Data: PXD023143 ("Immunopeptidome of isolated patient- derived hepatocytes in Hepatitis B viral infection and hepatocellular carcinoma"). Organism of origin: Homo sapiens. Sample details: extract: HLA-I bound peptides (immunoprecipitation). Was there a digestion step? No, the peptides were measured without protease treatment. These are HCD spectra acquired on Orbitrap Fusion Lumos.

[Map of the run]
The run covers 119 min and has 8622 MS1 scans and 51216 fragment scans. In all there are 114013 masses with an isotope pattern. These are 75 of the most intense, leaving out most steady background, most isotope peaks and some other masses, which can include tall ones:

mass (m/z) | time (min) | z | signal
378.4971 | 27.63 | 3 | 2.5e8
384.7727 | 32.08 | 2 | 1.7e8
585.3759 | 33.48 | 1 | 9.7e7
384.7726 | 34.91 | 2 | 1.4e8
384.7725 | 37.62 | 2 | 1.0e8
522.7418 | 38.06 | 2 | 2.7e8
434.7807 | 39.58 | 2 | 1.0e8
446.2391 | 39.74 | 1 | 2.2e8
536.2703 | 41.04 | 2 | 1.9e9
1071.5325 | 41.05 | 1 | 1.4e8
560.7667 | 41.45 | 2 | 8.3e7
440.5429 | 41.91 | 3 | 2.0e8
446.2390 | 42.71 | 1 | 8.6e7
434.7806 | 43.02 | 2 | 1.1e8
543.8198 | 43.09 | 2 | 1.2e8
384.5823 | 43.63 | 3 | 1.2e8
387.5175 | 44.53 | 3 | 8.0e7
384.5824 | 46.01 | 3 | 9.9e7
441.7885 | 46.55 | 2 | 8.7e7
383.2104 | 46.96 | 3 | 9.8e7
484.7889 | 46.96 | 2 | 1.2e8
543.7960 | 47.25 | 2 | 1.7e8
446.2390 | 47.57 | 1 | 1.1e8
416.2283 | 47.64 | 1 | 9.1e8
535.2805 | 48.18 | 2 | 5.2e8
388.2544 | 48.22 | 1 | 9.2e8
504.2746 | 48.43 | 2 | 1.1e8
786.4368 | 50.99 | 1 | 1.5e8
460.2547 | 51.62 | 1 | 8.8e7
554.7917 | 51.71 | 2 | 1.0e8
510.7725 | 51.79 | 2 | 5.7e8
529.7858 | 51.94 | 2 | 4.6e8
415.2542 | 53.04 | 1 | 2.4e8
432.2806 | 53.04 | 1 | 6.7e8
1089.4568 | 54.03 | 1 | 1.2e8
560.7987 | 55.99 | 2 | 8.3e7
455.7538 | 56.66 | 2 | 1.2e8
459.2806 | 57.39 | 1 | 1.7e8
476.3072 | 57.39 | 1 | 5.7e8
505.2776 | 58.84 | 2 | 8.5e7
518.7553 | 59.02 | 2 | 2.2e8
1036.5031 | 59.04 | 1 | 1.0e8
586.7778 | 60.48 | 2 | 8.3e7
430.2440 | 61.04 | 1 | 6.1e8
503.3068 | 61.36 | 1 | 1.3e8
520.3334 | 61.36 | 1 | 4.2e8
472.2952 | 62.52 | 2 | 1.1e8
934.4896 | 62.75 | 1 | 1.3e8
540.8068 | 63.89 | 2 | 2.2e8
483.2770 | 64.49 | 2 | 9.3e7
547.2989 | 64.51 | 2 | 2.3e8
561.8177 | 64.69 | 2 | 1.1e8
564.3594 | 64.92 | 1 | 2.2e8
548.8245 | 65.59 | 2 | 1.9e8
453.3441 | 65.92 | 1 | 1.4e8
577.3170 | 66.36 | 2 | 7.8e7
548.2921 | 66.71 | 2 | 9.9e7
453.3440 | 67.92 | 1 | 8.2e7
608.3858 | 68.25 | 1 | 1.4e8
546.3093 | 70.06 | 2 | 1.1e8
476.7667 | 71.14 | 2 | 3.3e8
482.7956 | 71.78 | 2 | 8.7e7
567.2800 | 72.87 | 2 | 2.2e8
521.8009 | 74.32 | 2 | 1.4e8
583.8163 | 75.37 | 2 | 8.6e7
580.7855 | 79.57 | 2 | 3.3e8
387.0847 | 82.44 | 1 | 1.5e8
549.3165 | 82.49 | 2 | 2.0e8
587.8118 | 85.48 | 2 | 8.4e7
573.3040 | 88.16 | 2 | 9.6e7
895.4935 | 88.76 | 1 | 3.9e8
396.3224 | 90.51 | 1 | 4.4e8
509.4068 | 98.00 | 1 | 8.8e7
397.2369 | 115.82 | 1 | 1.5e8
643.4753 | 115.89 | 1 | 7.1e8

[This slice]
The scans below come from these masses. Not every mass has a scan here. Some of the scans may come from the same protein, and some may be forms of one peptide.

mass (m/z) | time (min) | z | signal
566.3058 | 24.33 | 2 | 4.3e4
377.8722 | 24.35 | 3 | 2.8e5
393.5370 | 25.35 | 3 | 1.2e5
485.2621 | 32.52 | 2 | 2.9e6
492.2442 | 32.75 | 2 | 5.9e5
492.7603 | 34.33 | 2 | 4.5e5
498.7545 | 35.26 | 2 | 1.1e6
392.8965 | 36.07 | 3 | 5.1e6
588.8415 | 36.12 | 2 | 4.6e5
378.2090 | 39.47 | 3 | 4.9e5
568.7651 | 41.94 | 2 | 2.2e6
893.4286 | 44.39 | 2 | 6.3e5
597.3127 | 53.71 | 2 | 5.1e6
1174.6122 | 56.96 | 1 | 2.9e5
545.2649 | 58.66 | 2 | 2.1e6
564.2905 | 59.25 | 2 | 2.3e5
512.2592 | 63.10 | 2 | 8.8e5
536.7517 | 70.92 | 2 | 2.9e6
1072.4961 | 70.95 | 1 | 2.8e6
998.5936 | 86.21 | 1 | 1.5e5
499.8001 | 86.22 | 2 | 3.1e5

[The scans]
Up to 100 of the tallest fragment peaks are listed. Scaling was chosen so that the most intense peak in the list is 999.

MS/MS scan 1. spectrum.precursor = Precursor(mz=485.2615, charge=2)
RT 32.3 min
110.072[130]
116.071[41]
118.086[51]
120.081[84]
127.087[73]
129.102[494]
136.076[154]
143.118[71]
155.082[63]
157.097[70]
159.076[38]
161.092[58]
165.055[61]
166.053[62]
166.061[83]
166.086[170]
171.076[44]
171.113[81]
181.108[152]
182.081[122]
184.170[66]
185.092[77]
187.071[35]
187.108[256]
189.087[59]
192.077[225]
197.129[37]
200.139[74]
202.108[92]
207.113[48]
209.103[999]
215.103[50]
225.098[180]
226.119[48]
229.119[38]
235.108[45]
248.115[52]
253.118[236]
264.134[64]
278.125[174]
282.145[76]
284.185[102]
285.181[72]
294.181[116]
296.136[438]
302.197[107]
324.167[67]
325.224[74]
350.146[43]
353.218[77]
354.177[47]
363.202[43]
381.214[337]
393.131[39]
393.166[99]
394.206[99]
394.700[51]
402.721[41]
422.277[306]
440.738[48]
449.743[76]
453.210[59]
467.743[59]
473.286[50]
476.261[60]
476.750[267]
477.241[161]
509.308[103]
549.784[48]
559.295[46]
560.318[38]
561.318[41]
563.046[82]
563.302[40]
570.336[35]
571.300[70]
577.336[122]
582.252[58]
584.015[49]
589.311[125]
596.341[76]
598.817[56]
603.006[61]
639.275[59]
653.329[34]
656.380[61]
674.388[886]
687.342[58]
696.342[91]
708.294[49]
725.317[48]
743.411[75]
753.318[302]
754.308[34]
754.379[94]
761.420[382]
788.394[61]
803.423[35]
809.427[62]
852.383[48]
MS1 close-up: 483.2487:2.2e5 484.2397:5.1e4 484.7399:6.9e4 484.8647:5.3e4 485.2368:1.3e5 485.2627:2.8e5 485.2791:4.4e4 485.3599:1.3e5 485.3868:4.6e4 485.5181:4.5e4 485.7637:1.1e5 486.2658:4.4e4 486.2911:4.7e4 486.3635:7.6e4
Putative peptide: AHSPPVKSF
ID confidence: 99%
Next best: nothing close
Assignments:
110.072 → imm. H
120.081 → imm. F
157.097 → int(SP-CO)
166.086 → y1
181.108 → a2
185.092 → int(SP)
197.129 → int(PV)
209.103 → b2
225.098 → int(HS)
235.108 → y2-H2O
253.118 → y2
264.134 → int(SPP-H2O)
278.125 → b3-H2O
282.145 → int(SPP)
294.181 → int(PPV)
296.136 → b3
325.224 → int(PVK)
363.202 → y3-H2O
381.214 → y3
394.206 → b8-NH3²⁺
402.721 → b8²⁺
422.277 → int(PPVK)
440.738 → y8-H2O²⁺
449.743 → y8²⁺
476.261 → prec-H2O²⁺
476.750 → prec-NH3²⁺
509.308 → int(PPVKS)
561.318 → a6
571.300 → b6-H2O
577.336 → y5
589.311 → b6
656.380 → y6-H2O
674.388 → y6
743.411 → y7-H2O
761.420 → y7

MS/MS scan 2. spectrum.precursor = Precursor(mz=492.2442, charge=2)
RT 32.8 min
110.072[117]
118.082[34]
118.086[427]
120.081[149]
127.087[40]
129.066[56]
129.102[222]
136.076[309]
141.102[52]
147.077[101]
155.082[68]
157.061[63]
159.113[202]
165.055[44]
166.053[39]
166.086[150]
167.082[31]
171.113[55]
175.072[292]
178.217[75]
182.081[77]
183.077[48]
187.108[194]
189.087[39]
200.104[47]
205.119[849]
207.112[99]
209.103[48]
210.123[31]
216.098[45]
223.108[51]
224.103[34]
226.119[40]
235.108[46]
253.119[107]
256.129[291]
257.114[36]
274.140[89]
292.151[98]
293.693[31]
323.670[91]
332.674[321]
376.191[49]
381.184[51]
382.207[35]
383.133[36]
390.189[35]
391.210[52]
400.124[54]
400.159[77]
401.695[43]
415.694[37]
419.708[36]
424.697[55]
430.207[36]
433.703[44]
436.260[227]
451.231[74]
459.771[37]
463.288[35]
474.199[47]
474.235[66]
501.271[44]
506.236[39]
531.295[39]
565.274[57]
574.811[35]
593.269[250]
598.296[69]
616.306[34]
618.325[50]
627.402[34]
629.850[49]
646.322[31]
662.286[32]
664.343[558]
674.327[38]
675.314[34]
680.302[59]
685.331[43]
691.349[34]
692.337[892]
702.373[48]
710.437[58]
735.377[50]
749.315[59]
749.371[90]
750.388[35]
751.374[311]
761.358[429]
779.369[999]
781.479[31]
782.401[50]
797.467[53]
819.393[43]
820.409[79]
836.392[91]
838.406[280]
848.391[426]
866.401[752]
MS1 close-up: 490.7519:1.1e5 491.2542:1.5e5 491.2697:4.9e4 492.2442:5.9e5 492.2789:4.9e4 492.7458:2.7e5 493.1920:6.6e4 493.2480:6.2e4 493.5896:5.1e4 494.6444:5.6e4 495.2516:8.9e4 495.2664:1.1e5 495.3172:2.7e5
Putative peptide: YARDSVSSV
ID confidence: 99%
Next best: nothing close
Assignments:
118.086 → y1
136.076 → imm. Y
147.077 → int(SS-CO)
157.061 → int(SS-H2O)
175.072 → int(SS)
187.108 → y2-H2O
205.119 → y2
207.112 → a2
235.108 → b2
274.140 → y3-H2O
292.151 → y3
381.184 → b7-H2O²⁺
390.189 → b7²⁺
391.210 → b3
424.697 → b8-H2O²⁺
430.207 → int(ARDS)
433.703 → b8²⁺
506.236 → b4
565.274 → a5
593.269 → b5
664.343 → a6
674.327 → b6-H2O
675.314 → b6-NH3
692.337 → b6
751.374 → a7
761.358 → b7-H2O
779.369 → b7
838.406 → a8
848.391 → b8-H2O
866.401 → b8

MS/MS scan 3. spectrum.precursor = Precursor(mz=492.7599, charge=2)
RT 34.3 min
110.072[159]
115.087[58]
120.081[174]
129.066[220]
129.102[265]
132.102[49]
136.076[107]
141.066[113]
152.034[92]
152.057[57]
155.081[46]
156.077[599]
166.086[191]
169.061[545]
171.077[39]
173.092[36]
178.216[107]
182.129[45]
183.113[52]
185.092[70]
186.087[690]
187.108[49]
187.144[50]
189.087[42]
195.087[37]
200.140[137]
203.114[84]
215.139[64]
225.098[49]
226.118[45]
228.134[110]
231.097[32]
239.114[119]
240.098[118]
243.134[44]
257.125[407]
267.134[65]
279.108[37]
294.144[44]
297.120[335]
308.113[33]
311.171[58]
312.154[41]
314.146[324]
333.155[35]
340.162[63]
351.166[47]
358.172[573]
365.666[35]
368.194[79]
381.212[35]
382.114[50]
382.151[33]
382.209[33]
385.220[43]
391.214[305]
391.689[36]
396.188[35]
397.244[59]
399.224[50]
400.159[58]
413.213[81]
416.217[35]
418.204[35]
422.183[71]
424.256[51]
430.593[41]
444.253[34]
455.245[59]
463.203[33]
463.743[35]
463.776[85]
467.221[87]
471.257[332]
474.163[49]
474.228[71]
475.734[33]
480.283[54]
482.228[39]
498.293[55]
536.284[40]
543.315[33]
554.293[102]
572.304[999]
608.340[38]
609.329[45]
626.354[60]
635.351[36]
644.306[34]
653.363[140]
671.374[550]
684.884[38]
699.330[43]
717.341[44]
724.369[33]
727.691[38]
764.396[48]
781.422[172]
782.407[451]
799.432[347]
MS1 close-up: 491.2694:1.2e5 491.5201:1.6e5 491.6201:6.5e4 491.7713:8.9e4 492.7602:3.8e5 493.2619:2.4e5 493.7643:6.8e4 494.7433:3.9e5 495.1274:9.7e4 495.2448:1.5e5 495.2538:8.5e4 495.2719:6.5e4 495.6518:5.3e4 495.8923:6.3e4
Putative peptide: GQQVTLTTH
ID confidence: 99%
Next best: nothing close
Assignments:
110.072 → imm. H
156.077 → y1
169.061 → b2-NH3
186.087 → b2
187.144 → int(TL-CO)
200.140 → int(QV-CO)
215.139 → int(TL)
228.134 → int(QV)
239.114 → y2-H2O
257.125 → y2
297.120 → b3-NH3
314.146 → b3
340.162 → y3-H2O
358.172 → y3
385.220 → a4
391.214 → y7-H2O²⁺
396.188 → b4-NH3
413.213 → b4
455.245 → y8-H2O²⁺
471.257 → y4
554.293 → y5-H2O
572.304 → y5
653.363 → y6-H2O
671.374 → y6
781.422 → y7-H2O
782.407 → y7-NH3
799.432 → y7

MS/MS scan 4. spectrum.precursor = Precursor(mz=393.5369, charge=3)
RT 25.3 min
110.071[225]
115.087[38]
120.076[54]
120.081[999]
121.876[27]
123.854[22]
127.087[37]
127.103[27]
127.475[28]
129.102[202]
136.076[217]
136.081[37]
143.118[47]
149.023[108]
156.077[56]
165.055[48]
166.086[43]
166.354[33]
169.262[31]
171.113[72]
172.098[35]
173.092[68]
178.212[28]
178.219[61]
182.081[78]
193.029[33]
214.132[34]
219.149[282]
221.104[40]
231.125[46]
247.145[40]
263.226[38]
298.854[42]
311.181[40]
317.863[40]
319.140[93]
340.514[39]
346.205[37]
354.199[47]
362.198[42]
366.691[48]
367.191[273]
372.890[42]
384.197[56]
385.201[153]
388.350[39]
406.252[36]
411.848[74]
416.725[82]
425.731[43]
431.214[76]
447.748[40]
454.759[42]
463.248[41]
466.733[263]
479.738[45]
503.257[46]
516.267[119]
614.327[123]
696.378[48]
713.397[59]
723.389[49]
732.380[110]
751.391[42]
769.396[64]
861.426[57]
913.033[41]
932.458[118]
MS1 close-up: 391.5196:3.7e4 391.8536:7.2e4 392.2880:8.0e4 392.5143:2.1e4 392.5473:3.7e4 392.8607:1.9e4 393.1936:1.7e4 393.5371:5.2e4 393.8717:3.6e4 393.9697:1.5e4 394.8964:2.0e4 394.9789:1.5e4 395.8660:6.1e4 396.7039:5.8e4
Putative peptide: FVAEERKHY
ID confidence: 99%
Next best: nothing close
Assignments:
110.071 → imm. H
120.081 → imm. F
136.076 → imm. Y
143.118 → int(VA-CO)
171.113 → int(VA)
182.081 → y1
219.149 → a2
247.145 → b2
319.140 → y2
366.691 → b6²⁺
431.214 → y6²⁺
466.733 → y7²⁺
516.267 → y8²⁺
861.426 → y6
932.458 → y7

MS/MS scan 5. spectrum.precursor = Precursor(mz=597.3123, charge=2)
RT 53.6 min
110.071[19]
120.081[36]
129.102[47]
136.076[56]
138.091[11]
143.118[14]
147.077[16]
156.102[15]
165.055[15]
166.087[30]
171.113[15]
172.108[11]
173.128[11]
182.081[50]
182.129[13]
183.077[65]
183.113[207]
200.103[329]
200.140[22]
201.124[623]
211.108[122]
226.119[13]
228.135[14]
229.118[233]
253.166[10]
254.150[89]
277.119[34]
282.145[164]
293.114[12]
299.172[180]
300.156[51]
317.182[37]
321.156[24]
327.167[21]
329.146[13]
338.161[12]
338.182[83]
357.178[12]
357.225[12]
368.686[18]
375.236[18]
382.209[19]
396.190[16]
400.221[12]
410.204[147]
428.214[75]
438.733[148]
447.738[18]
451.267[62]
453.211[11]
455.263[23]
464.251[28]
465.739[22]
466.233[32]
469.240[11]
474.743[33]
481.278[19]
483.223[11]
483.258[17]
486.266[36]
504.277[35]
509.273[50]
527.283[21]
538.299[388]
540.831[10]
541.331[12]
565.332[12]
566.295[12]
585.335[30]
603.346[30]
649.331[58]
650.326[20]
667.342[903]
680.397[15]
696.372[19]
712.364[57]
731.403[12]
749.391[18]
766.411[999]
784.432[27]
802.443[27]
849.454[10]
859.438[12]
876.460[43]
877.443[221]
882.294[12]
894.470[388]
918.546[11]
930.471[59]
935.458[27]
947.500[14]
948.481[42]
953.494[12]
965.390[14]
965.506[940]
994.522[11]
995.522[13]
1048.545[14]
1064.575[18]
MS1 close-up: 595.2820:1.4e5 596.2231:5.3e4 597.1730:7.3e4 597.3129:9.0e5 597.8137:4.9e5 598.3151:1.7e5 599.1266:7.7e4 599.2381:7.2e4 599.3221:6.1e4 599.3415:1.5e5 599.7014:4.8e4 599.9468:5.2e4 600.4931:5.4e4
Putative peptide: EVAQVESLRY
ID confidence: 99%
Next best: nothing close
Assignments:
136.076 → imm. Y
143.118 → int(VA-CO)
171.113 → int(VA)
172.108 → int(AQ-CO)
182.081 → y1
200.103 → int(AQ)
200.140 → int(QV-CO)
201.124 → a2
211.108 → b2-H2O
228.135 → int(QV)
229.118 → b2
282.145 → b3-H2O
299.172 → int(VAQ)
300.156 → b3
321.156 → y2-NH3
338.182 → y2
357.178 → int(QVE)
357.225 → int(SLR)
400.221 → a4
410.204 → b4-H2O
428.214 → b4
438.733 → y7-H2O²⁺
447.738 → y7²⁺
451.267 → y3
474.743 → y8-NH3²⁺
483.258 → y8²⁺
486.266 → int(ESLR)
509.273 → b5-H2O
527.283 → b5
538.299 → y4
649.331 → y5-H2O
667.342 → y5
749.391 → y6-NH3
766.411 → y6
876.460 → y7-H2O
877.443 → y7-NH3
894.470 → y7
947.500 → y8-H2O
948.481 → y8-NH3
965.506 → y8
995.522 → b9-NH3
1064.575 → y9

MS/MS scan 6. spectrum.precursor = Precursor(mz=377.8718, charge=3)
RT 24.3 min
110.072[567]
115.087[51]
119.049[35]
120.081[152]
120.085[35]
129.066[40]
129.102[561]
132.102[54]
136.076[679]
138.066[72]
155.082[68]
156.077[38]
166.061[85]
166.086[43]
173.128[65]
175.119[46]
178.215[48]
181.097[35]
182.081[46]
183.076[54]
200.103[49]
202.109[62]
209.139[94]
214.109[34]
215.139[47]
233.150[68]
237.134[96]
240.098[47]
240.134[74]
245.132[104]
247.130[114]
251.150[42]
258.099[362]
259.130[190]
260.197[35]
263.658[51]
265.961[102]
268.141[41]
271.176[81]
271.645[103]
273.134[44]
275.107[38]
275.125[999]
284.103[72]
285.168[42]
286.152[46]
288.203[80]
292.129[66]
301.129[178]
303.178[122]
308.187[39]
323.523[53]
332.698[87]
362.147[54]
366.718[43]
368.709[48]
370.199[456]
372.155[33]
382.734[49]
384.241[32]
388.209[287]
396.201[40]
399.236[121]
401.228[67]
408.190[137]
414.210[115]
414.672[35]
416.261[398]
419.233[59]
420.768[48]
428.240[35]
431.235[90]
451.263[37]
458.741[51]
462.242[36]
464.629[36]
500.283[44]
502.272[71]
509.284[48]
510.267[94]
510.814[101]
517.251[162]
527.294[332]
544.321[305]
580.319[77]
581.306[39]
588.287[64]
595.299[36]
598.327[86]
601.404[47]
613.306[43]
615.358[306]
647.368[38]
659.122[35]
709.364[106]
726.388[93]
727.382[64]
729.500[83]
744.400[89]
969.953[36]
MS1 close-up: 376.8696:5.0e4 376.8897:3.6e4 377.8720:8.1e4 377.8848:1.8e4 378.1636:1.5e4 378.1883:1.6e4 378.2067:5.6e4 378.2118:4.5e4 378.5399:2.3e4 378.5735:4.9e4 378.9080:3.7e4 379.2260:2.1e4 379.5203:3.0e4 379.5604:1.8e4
Putative peptide: HHIEAQQRL
ID confidence: 99%
Next best: nothing close
Assignments:
110.072 → imm. H
132.102 → y1
138.066 → b2²⁺
200.103 → int(AQ)
247.130 → a2
251.150 → int(HI)
259.130 → b4²⁺
271.176 → y2-NH3
275.125 → b2
285.168 → int(QR)
288.203 → y2
370.199 → b3-H2O
388.209 → b3
399.236 → y3-NH3
416.261 → y3
517.251 → b4
527.294 → y4-NH3
544.321 → y4
588.287 → b5
598.327 → y5-NH3
615.358 → y5
726.388 → y6-H2O
744.400 → y6

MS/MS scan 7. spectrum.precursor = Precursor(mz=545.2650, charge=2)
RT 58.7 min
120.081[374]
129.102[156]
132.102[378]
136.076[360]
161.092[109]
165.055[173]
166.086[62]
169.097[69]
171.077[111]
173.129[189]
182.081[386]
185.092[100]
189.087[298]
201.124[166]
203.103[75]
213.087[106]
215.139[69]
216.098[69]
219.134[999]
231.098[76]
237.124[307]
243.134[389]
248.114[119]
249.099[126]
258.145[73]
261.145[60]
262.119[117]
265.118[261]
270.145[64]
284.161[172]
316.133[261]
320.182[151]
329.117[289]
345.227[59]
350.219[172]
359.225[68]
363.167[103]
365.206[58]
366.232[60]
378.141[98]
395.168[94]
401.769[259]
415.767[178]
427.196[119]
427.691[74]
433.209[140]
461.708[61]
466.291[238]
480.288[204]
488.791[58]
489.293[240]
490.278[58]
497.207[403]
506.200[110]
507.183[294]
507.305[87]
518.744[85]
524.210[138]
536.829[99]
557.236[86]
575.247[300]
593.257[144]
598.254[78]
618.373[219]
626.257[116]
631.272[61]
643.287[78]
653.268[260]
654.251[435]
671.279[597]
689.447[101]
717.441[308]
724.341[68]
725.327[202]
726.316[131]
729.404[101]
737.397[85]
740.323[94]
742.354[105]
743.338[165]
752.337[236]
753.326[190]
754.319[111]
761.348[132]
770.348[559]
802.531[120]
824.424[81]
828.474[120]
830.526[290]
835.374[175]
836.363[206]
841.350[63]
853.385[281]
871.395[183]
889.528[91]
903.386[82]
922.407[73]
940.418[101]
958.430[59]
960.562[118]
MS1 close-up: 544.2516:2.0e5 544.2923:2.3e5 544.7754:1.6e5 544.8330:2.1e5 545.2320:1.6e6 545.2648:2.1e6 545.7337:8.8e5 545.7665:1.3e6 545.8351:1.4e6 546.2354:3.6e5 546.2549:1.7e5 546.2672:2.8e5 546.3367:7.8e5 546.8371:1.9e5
Putative peptide: QHEEFVTSL
ID confidence: 99%
Next best: nothing close
Assignments:
120.081 → imm. F
132.102 → y1
201.124 → y2-H2O
219.134 → y2
248.114 → b2-H2O
249.099 → b2-NH3
320.182 → y3
378.141 → b3-NH3
395.168 → b3
427.196 → b7-H2O²⁺
427.691 → b7-NH3²⁺
506.200 → b4-H2O
507.183 → b4-NH3
524.210 → b4
643.287 → a5
653.268 → b5-H2O
654.251 → b5-NH3
671.279 → b5
742.354 → a6
752.337 → b6-H2O
753.326 → b6-NH3
770.348 → b6
853.385 → b7-H2O
871.395 → b7
940.418 → b8-H2O
958.430 → b8

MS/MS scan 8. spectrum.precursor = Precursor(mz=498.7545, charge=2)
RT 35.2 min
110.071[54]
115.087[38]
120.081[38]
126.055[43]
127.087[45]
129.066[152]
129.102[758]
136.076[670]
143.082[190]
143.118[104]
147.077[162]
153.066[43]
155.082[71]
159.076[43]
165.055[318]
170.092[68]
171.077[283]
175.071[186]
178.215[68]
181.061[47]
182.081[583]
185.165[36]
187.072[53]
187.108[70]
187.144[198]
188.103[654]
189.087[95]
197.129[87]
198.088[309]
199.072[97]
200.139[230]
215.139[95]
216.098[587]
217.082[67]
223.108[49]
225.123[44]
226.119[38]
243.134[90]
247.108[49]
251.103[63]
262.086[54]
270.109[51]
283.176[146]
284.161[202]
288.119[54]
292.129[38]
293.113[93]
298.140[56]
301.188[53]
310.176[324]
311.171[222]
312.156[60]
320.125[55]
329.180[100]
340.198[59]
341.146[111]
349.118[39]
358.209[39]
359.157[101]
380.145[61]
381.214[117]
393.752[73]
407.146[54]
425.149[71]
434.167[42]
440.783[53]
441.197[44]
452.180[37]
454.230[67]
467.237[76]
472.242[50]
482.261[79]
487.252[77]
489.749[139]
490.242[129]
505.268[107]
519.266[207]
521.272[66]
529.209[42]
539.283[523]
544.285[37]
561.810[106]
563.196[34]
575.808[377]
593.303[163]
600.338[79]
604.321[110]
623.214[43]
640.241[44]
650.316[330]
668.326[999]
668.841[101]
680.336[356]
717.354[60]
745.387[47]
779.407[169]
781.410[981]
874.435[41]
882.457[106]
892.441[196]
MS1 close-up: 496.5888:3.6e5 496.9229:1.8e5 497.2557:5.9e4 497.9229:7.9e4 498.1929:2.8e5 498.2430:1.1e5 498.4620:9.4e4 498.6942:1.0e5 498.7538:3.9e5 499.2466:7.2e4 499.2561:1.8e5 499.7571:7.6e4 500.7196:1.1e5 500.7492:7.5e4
Putative peptide: NTIEGTAKY
ID confidence: 99%
Next best: nothing close
Assignments:
136.076 → imm. Y
159.076 → int(GT)
182.081 → y1
187.072 → int(EG)
187.144 → int(TI-CO)
188.103 → a2
197.129 → int(TI-H2O)
198.088 → b2-H2O
199.072 → b2-NH3
200.139 → int(AK)
215.139 → int(TI)
216.098 → b2
225.123 → int(IE-H2O)
243.134 → int(IE)
270.109 → int(EGT-H2O)
288.119 → int(EGT)
301.188 → a3
310.176 → y2
311.171 → b3-H2O
312.156 → b3-NH3
329.180 → b3
358.209 → int(GTAK)
359.157 → int(EGTA)
381.214 → y3
441.197 → b4-NH3
482.261 → y4
489.749 → prec-H2O²⁺
490.242 → prec-NH3²⁺
521.272 → y5-H2O
539.283 → y5
650.316 → y6-H2O
668.326 → y6
781.410 → y7
882.457 → y8

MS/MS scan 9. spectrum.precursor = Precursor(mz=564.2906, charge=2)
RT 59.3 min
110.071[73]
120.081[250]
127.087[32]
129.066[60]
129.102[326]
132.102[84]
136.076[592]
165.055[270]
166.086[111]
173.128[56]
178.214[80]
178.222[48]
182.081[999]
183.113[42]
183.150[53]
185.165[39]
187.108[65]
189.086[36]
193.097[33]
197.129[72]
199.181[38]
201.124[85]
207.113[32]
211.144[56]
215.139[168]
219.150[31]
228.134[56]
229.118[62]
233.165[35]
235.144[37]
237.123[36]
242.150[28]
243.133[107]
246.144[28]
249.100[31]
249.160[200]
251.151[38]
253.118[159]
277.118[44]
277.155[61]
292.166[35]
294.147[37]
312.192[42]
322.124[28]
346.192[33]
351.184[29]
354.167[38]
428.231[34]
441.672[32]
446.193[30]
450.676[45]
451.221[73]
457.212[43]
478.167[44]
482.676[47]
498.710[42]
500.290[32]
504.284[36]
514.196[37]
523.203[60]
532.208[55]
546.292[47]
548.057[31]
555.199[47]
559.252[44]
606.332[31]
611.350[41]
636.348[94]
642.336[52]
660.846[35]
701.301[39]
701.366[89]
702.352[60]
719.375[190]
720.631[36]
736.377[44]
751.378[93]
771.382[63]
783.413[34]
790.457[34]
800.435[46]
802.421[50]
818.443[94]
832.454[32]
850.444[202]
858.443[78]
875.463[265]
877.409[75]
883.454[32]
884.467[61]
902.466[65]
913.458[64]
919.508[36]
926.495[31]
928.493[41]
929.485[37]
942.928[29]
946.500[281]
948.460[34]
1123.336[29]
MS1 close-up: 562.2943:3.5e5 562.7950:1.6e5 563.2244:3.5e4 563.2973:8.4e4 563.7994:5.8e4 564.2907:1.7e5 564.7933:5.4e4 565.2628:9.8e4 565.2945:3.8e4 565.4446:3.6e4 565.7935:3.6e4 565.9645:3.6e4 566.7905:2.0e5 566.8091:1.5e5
Putative peptide: KLFDNTVGAY
ID confidence: 99%
Next best: nothing close
Assignments:
120.081 → imm. F
136.076 → imm. Y
182.081 → y1
228.134 → int(VGA)
253.118 → y2
351.184 → b6-H2O²⁺
504.284 → b4
701.366 → b6-H2O
702.352 → b6-NH3
719.375 → b6
800.435 → b7-H2O
818.443 → b7
858.443 → b8-NH3
875.463 → b8
928.493 → b9-H2O
946.500 → b9

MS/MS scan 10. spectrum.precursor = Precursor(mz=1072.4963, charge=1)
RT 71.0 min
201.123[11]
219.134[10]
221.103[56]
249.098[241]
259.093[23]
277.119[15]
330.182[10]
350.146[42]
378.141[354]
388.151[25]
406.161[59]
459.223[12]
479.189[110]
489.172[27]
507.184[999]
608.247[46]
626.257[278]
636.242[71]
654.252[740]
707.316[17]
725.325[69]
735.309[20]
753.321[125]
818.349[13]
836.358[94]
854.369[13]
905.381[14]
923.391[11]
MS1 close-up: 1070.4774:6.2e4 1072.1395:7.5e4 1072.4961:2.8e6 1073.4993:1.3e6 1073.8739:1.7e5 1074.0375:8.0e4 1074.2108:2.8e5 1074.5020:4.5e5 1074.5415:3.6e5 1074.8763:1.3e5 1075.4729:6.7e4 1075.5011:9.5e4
Compared with scan 7, the neutral mass is about 17.03 Da lighter. The peaks in common include scan 7's y2. Shifted by that mass: that scan's b3 to 378.141, b4 to 507.184, b5 to 654.252, b6 to 753.321, b7 to 854.369.
Putative peptide: (-17.03)-QHEEFVTSL
ID confidence: 99%
Next best: nothing close
Assignments:
201.123 → y2-H2O
219.134 → y2
221.103 → a2
249.098 → b2
259.093 → int(EE)
277.119 → int(EF)
350.146 → a3
378.141 → b3
388.151 → int(EEF-H2O)
406.161 → int(EEF)
479.189 → a4
489.172 → b4-H2O
507.184 → b4
626.257 → a5
636.242 → b5-H2O
654.252 → b5
725.325 → a6
735.309 → b6-H2O
753.321 → b6
836.358 → b7-H2O
854.369 → b7
923.391 → b8-H2O

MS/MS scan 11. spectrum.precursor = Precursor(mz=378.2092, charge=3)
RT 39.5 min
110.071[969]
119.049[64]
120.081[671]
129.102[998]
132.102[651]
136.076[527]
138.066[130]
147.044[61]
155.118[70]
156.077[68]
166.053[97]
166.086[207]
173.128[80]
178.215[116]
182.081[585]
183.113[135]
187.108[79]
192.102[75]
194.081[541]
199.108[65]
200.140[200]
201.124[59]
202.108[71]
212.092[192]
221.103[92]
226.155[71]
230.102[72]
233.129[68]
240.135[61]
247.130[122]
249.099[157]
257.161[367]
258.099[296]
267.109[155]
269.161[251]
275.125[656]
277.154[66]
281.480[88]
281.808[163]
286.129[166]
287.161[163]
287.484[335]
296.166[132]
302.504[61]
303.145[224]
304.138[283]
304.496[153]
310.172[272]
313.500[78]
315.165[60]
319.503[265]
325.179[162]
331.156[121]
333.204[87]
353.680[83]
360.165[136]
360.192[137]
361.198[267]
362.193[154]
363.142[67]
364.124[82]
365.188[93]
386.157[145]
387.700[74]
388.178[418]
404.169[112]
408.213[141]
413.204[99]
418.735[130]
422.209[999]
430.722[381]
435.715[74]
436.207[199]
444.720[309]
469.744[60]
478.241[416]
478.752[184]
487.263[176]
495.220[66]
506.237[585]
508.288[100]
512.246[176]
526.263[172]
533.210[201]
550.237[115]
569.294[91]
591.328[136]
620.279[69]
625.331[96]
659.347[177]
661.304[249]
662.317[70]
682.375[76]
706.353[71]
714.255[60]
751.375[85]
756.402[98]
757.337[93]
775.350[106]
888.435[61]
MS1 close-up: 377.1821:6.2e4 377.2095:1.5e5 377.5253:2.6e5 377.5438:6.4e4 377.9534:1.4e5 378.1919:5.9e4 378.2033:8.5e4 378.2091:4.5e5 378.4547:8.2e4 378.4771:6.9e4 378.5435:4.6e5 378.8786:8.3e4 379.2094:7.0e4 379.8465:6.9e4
Putative peptide: HHEEKNLIL
ID confidence: 99%
Next best: nothing close
Assignments:
110.071 → imm. H
132.102 → y1
138.066 → b2²⁺
247.130 → a2
267.109 → b4²⁺
275.125 → b2
331.156 → b5²⁺
386.157 → b3-H2O
388.178 → b6²⁺
404.169 → b3
435.715 → b7-H2O²⁺
436.207 → b7-NH3²⁺
444.720 → b7²⁺
533.210 → b4
661.304 → b5
757.337 → b6-H2O
775.350 → b6
888.435 → b7

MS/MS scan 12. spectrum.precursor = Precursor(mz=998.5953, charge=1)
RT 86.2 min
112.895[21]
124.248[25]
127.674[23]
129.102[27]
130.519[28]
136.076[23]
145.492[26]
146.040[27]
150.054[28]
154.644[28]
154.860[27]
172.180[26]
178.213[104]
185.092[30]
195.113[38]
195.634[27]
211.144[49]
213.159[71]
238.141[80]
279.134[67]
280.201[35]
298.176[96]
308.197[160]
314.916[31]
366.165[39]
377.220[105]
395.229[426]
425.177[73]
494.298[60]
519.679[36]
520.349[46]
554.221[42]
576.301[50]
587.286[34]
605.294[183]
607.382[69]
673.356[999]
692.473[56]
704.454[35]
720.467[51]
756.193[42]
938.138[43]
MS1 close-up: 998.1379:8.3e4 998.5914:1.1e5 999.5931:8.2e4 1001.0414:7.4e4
Putative peptide: VILPPLSPY
ID confidence: 99%
Next best: nothing close
Assignments:
136.076 → imm. Y
213.159 → b2
279.134 → y2
298.176 → int(PLS)
308.197 → int(LPP)
366.165 → y3
395.229 → int(PPLS)
520.349 → b5
576.301 → y5
673.356 → y6
692.473 → a7
720.467 → b7

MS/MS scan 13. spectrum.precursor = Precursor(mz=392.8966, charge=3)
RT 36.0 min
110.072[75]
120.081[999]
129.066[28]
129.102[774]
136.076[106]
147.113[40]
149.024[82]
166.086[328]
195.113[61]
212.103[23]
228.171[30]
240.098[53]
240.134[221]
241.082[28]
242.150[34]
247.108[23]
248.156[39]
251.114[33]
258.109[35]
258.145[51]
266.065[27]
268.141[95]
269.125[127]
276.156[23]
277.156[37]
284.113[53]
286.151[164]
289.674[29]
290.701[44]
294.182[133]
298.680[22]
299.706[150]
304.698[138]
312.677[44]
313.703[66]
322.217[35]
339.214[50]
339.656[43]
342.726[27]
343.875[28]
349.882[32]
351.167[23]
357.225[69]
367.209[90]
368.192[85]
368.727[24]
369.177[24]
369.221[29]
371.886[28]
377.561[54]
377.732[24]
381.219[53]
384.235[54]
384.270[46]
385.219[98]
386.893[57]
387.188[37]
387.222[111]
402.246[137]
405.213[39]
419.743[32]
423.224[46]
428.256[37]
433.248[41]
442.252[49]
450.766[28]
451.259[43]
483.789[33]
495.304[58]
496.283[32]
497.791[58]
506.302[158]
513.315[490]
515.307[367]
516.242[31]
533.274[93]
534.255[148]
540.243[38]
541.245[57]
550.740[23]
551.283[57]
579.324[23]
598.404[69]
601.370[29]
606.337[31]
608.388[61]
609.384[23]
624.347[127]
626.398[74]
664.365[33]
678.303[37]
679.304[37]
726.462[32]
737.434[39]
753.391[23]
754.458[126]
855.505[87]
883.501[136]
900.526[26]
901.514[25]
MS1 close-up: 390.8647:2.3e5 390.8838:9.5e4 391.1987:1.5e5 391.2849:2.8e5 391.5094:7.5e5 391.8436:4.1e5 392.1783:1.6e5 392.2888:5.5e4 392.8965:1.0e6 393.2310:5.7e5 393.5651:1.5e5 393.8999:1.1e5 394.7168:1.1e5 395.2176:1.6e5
Putative peptide: ERVKIQEKF
ID confidence: 99%
Next best: nothing close
Assignments:
120.081 → imm. F
166.086 → y1
228.171 → int(VK)
240.098 → int(QE-H2O)
240.134 → int(EK-H2O)
242.150 → int(IQ)
248.156 → b4-H2O²⁺
258.109 → int(QE)
258.145 → int(EK)
268.141 → b2-H2O
269.125 → b2-NH3
277.156 → y2-NH3
286.151 → b2
294.182 → y2
304.698 → b5-H2O²⁺
313.703 → b5²⁺
349.882 → y8³⁺
357.225 → a3
367.209 → b3-H2O
368.192 → b3-NH3
368.727 → b6-H2O²⁺
369.221 → b6-NH3²⁺
377.732 → b6²⁺
384.270 → int(RVK)
385.219 → b3
386.893 → prec-H2O³⁺
387.222 → prec-NH3³⁺
405.213 → y3-H2O
423.224 → y3
433.248 → b7-H2O²⁺
442.252 → b7²⁺
495.304 → b4-H2O
496.283 → b4-NH3
497.791 → b8-NH3²⁺
506.302 → b8²⁺
513.315 → b4
533.274 → y4-H2O
534.255 → y4-NH3
551.283 → y4
598.404 → a5
608.388 → b5-H2O
626.398 → b5
664.365 → y5
726.462 → a6
737.434 → b6-NH3
754.458 → b6
855.505 → a7
883.501 → b7

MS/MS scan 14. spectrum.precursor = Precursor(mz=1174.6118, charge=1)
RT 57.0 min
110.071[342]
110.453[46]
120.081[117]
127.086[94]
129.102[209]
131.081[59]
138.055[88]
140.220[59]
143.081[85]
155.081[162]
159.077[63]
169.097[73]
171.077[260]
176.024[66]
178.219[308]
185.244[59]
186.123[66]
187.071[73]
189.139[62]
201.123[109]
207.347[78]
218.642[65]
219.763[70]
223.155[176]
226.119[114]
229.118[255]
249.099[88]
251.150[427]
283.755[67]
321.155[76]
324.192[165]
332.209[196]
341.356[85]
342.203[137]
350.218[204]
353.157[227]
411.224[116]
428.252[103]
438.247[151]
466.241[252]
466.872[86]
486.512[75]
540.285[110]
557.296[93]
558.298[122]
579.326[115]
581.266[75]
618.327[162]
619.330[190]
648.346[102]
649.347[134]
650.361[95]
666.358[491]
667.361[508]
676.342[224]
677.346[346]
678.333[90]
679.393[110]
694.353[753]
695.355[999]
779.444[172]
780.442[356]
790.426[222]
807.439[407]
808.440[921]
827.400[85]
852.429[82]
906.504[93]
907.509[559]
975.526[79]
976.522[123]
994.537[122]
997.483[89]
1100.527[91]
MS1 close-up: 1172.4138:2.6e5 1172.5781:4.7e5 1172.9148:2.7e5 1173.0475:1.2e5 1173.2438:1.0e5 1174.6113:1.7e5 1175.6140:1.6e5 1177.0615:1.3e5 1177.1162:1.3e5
Putative peptide: EVISQHLVSY
ID confidence: 99%
Next best: nothing close
Assignments:
110.071 → imm. H
201.123 → a2
229.118 → b2
342.203 → b3
350.218 → int(HLV)
353.157 → int(SQH)
428.252 → int(VISQ)
466.241 → int(ISQH)
557.296 → b5
618.327 → y5
666.358 → a6
676.342 → b6-H2O
694.353 → b6
779.444 → a7
807.439 → b7
906.504 → b8
975.526 → b9-H2O

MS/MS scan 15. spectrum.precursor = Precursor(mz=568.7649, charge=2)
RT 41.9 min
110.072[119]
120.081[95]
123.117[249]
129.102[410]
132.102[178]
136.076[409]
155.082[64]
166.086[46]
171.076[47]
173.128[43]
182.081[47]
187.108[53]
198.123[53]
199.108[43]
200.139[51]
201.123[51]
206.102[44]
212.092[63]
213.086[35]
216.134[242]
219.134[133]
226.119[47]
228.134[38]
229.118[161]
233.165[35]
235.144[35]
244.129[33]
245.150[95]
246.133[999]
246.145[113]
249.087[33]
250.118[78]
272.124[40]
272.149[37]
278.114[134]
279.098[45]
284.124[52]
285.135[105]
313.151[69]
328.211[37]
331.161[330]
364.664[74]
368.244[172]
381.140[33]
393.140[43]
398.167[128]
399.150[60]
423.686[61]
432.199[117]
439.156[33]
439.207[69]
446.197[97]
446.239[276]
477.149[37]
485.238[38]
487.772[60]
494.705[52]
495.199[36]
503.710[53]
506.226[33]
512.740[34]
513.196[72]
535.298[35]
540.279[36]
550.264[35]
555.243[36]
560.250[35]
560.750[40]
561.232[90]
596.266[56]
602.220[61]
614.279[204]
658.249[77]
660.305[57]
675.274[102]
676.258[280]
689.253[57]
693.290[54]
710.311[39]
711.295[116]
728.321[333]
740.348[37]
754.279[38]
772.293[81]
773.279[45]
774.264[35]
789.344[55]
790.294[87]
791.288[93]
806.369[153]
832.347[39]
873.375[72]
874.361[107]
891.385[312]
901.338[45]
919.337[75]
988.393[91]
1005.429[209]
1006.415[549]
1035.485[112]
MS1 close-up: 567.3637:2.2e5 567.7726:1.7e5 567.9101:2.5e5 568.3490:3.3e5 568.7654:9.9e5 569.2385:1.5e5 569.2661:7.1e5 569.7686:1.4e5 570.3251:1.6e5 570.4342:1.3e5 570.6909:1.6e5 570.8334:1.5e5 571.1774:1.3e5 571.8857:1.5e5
Putative peptide: SKDPGENYNL
ID confidence: 99%
Next best: nothing close
Assignments:
132.102 → y1
136.076 → imm. Y
198.123 → b2-H2O
199.108 → b2-NH3
216.134 → b2
228.134 → y2-H2O
229.118 → y2-NH3
246.145 → y2
284.124 → int(PGE)
313.151 → b3-H2O
331.161 → b3
364.664 → b7²⁺
398.167 → int(PGEN)
399.150 → int(DPGE)
446.197 → b8²⁺
485.238 → b5
494.705 → b9-NH3²⁺
506.226 → y4-NH3
560.250 → prec-NH3²⁺
560.750 → prec-NH3²⁺ iso1
561.232 → int(PGENY)
596.266 → b6-H2O
614.279 → b6
675.274 → int(PGENYN)
710.311 → b7-H2O
711.295 → b7-NH3
728.321 → b7
789.344 → y7-NH3
806.369 → y7
873.375 → b8-H2O
874.361 → b8-NH3
891.385 → b8
988.393 → b9-NH3
1005.429 → b9

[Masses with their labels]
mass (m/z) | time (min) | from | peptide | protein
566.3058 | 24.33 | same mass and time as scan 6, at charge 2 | HHIEAQQRL | HERC1
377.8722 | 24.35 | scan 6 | HHIEAQQRL | HERC1
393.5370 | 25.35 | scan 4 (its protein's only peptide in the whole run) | FVAEERKHY | UNG (rests on one peptide)
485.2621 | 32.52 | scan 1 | AHSPPVKSF | PPP1R3C
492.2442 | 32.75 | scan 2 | YARDSVSSV | EPS8
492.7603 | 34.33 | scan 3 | GQQVTLTTH | TMEM223
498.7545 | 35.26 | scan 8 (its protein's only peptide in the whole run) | NTIEGTAKY | DNM1L (rests on one peptide)
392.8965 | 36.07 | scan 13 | ERVKIQEKF | APOH
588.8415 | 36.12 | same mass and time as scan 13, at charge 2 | ERVKIQEKF | APOH
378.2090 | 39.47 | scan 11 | HHEEKNLIL | PPP1R3C
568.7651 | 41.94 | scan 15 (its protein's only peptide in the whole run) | SKDPGENYNL | ARSA (rests on one peptide)
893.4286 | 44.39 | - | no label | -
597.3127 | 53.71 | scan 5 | EVAQVESLRY | TPR
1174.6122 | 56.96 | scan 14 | EVISQHLVSY | TPR
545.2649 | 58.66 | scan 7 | QHEEFVTSL | CHERP
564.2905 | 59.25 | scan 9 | KLFDNTVGAY | TMEM223
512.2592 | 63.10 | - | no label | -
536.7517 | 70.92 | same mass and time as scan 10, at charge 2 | (-17.03)-QHEEFVTSL | CHERP
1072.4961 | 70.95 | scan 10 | (-17.03)-QHEEFVTSL | CHERP
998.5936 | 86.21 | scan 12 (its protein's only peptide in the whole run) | VILPPLSPY | NDUFA3 (rests on one peptide)
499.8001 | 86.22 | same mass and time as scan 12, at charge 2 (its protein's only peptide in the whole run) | VILPPLSPY | NDUFA3 (rests on one peptide)

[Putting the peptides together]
- Scans 1 and 11: 2 peptides of Protein phosphatase 1 regulatory subunit 3C (PPP1R3C, Q9UQK1). These scans cover residues 31-39 and 128-136 of its 317 residues.
- Scans 3 and 9: 2 peptides of Transmembrane protein 223 (TMEM223, A0PJW6). These scans cover residues 130-138 and 190-199 of its 202 residues.
- Scans 5 and 14: 2 peptides of Nucleoprotein TPR (TPR, P12270). These scans cover residues 531-540 and 1215-1224 of its 2363 residues.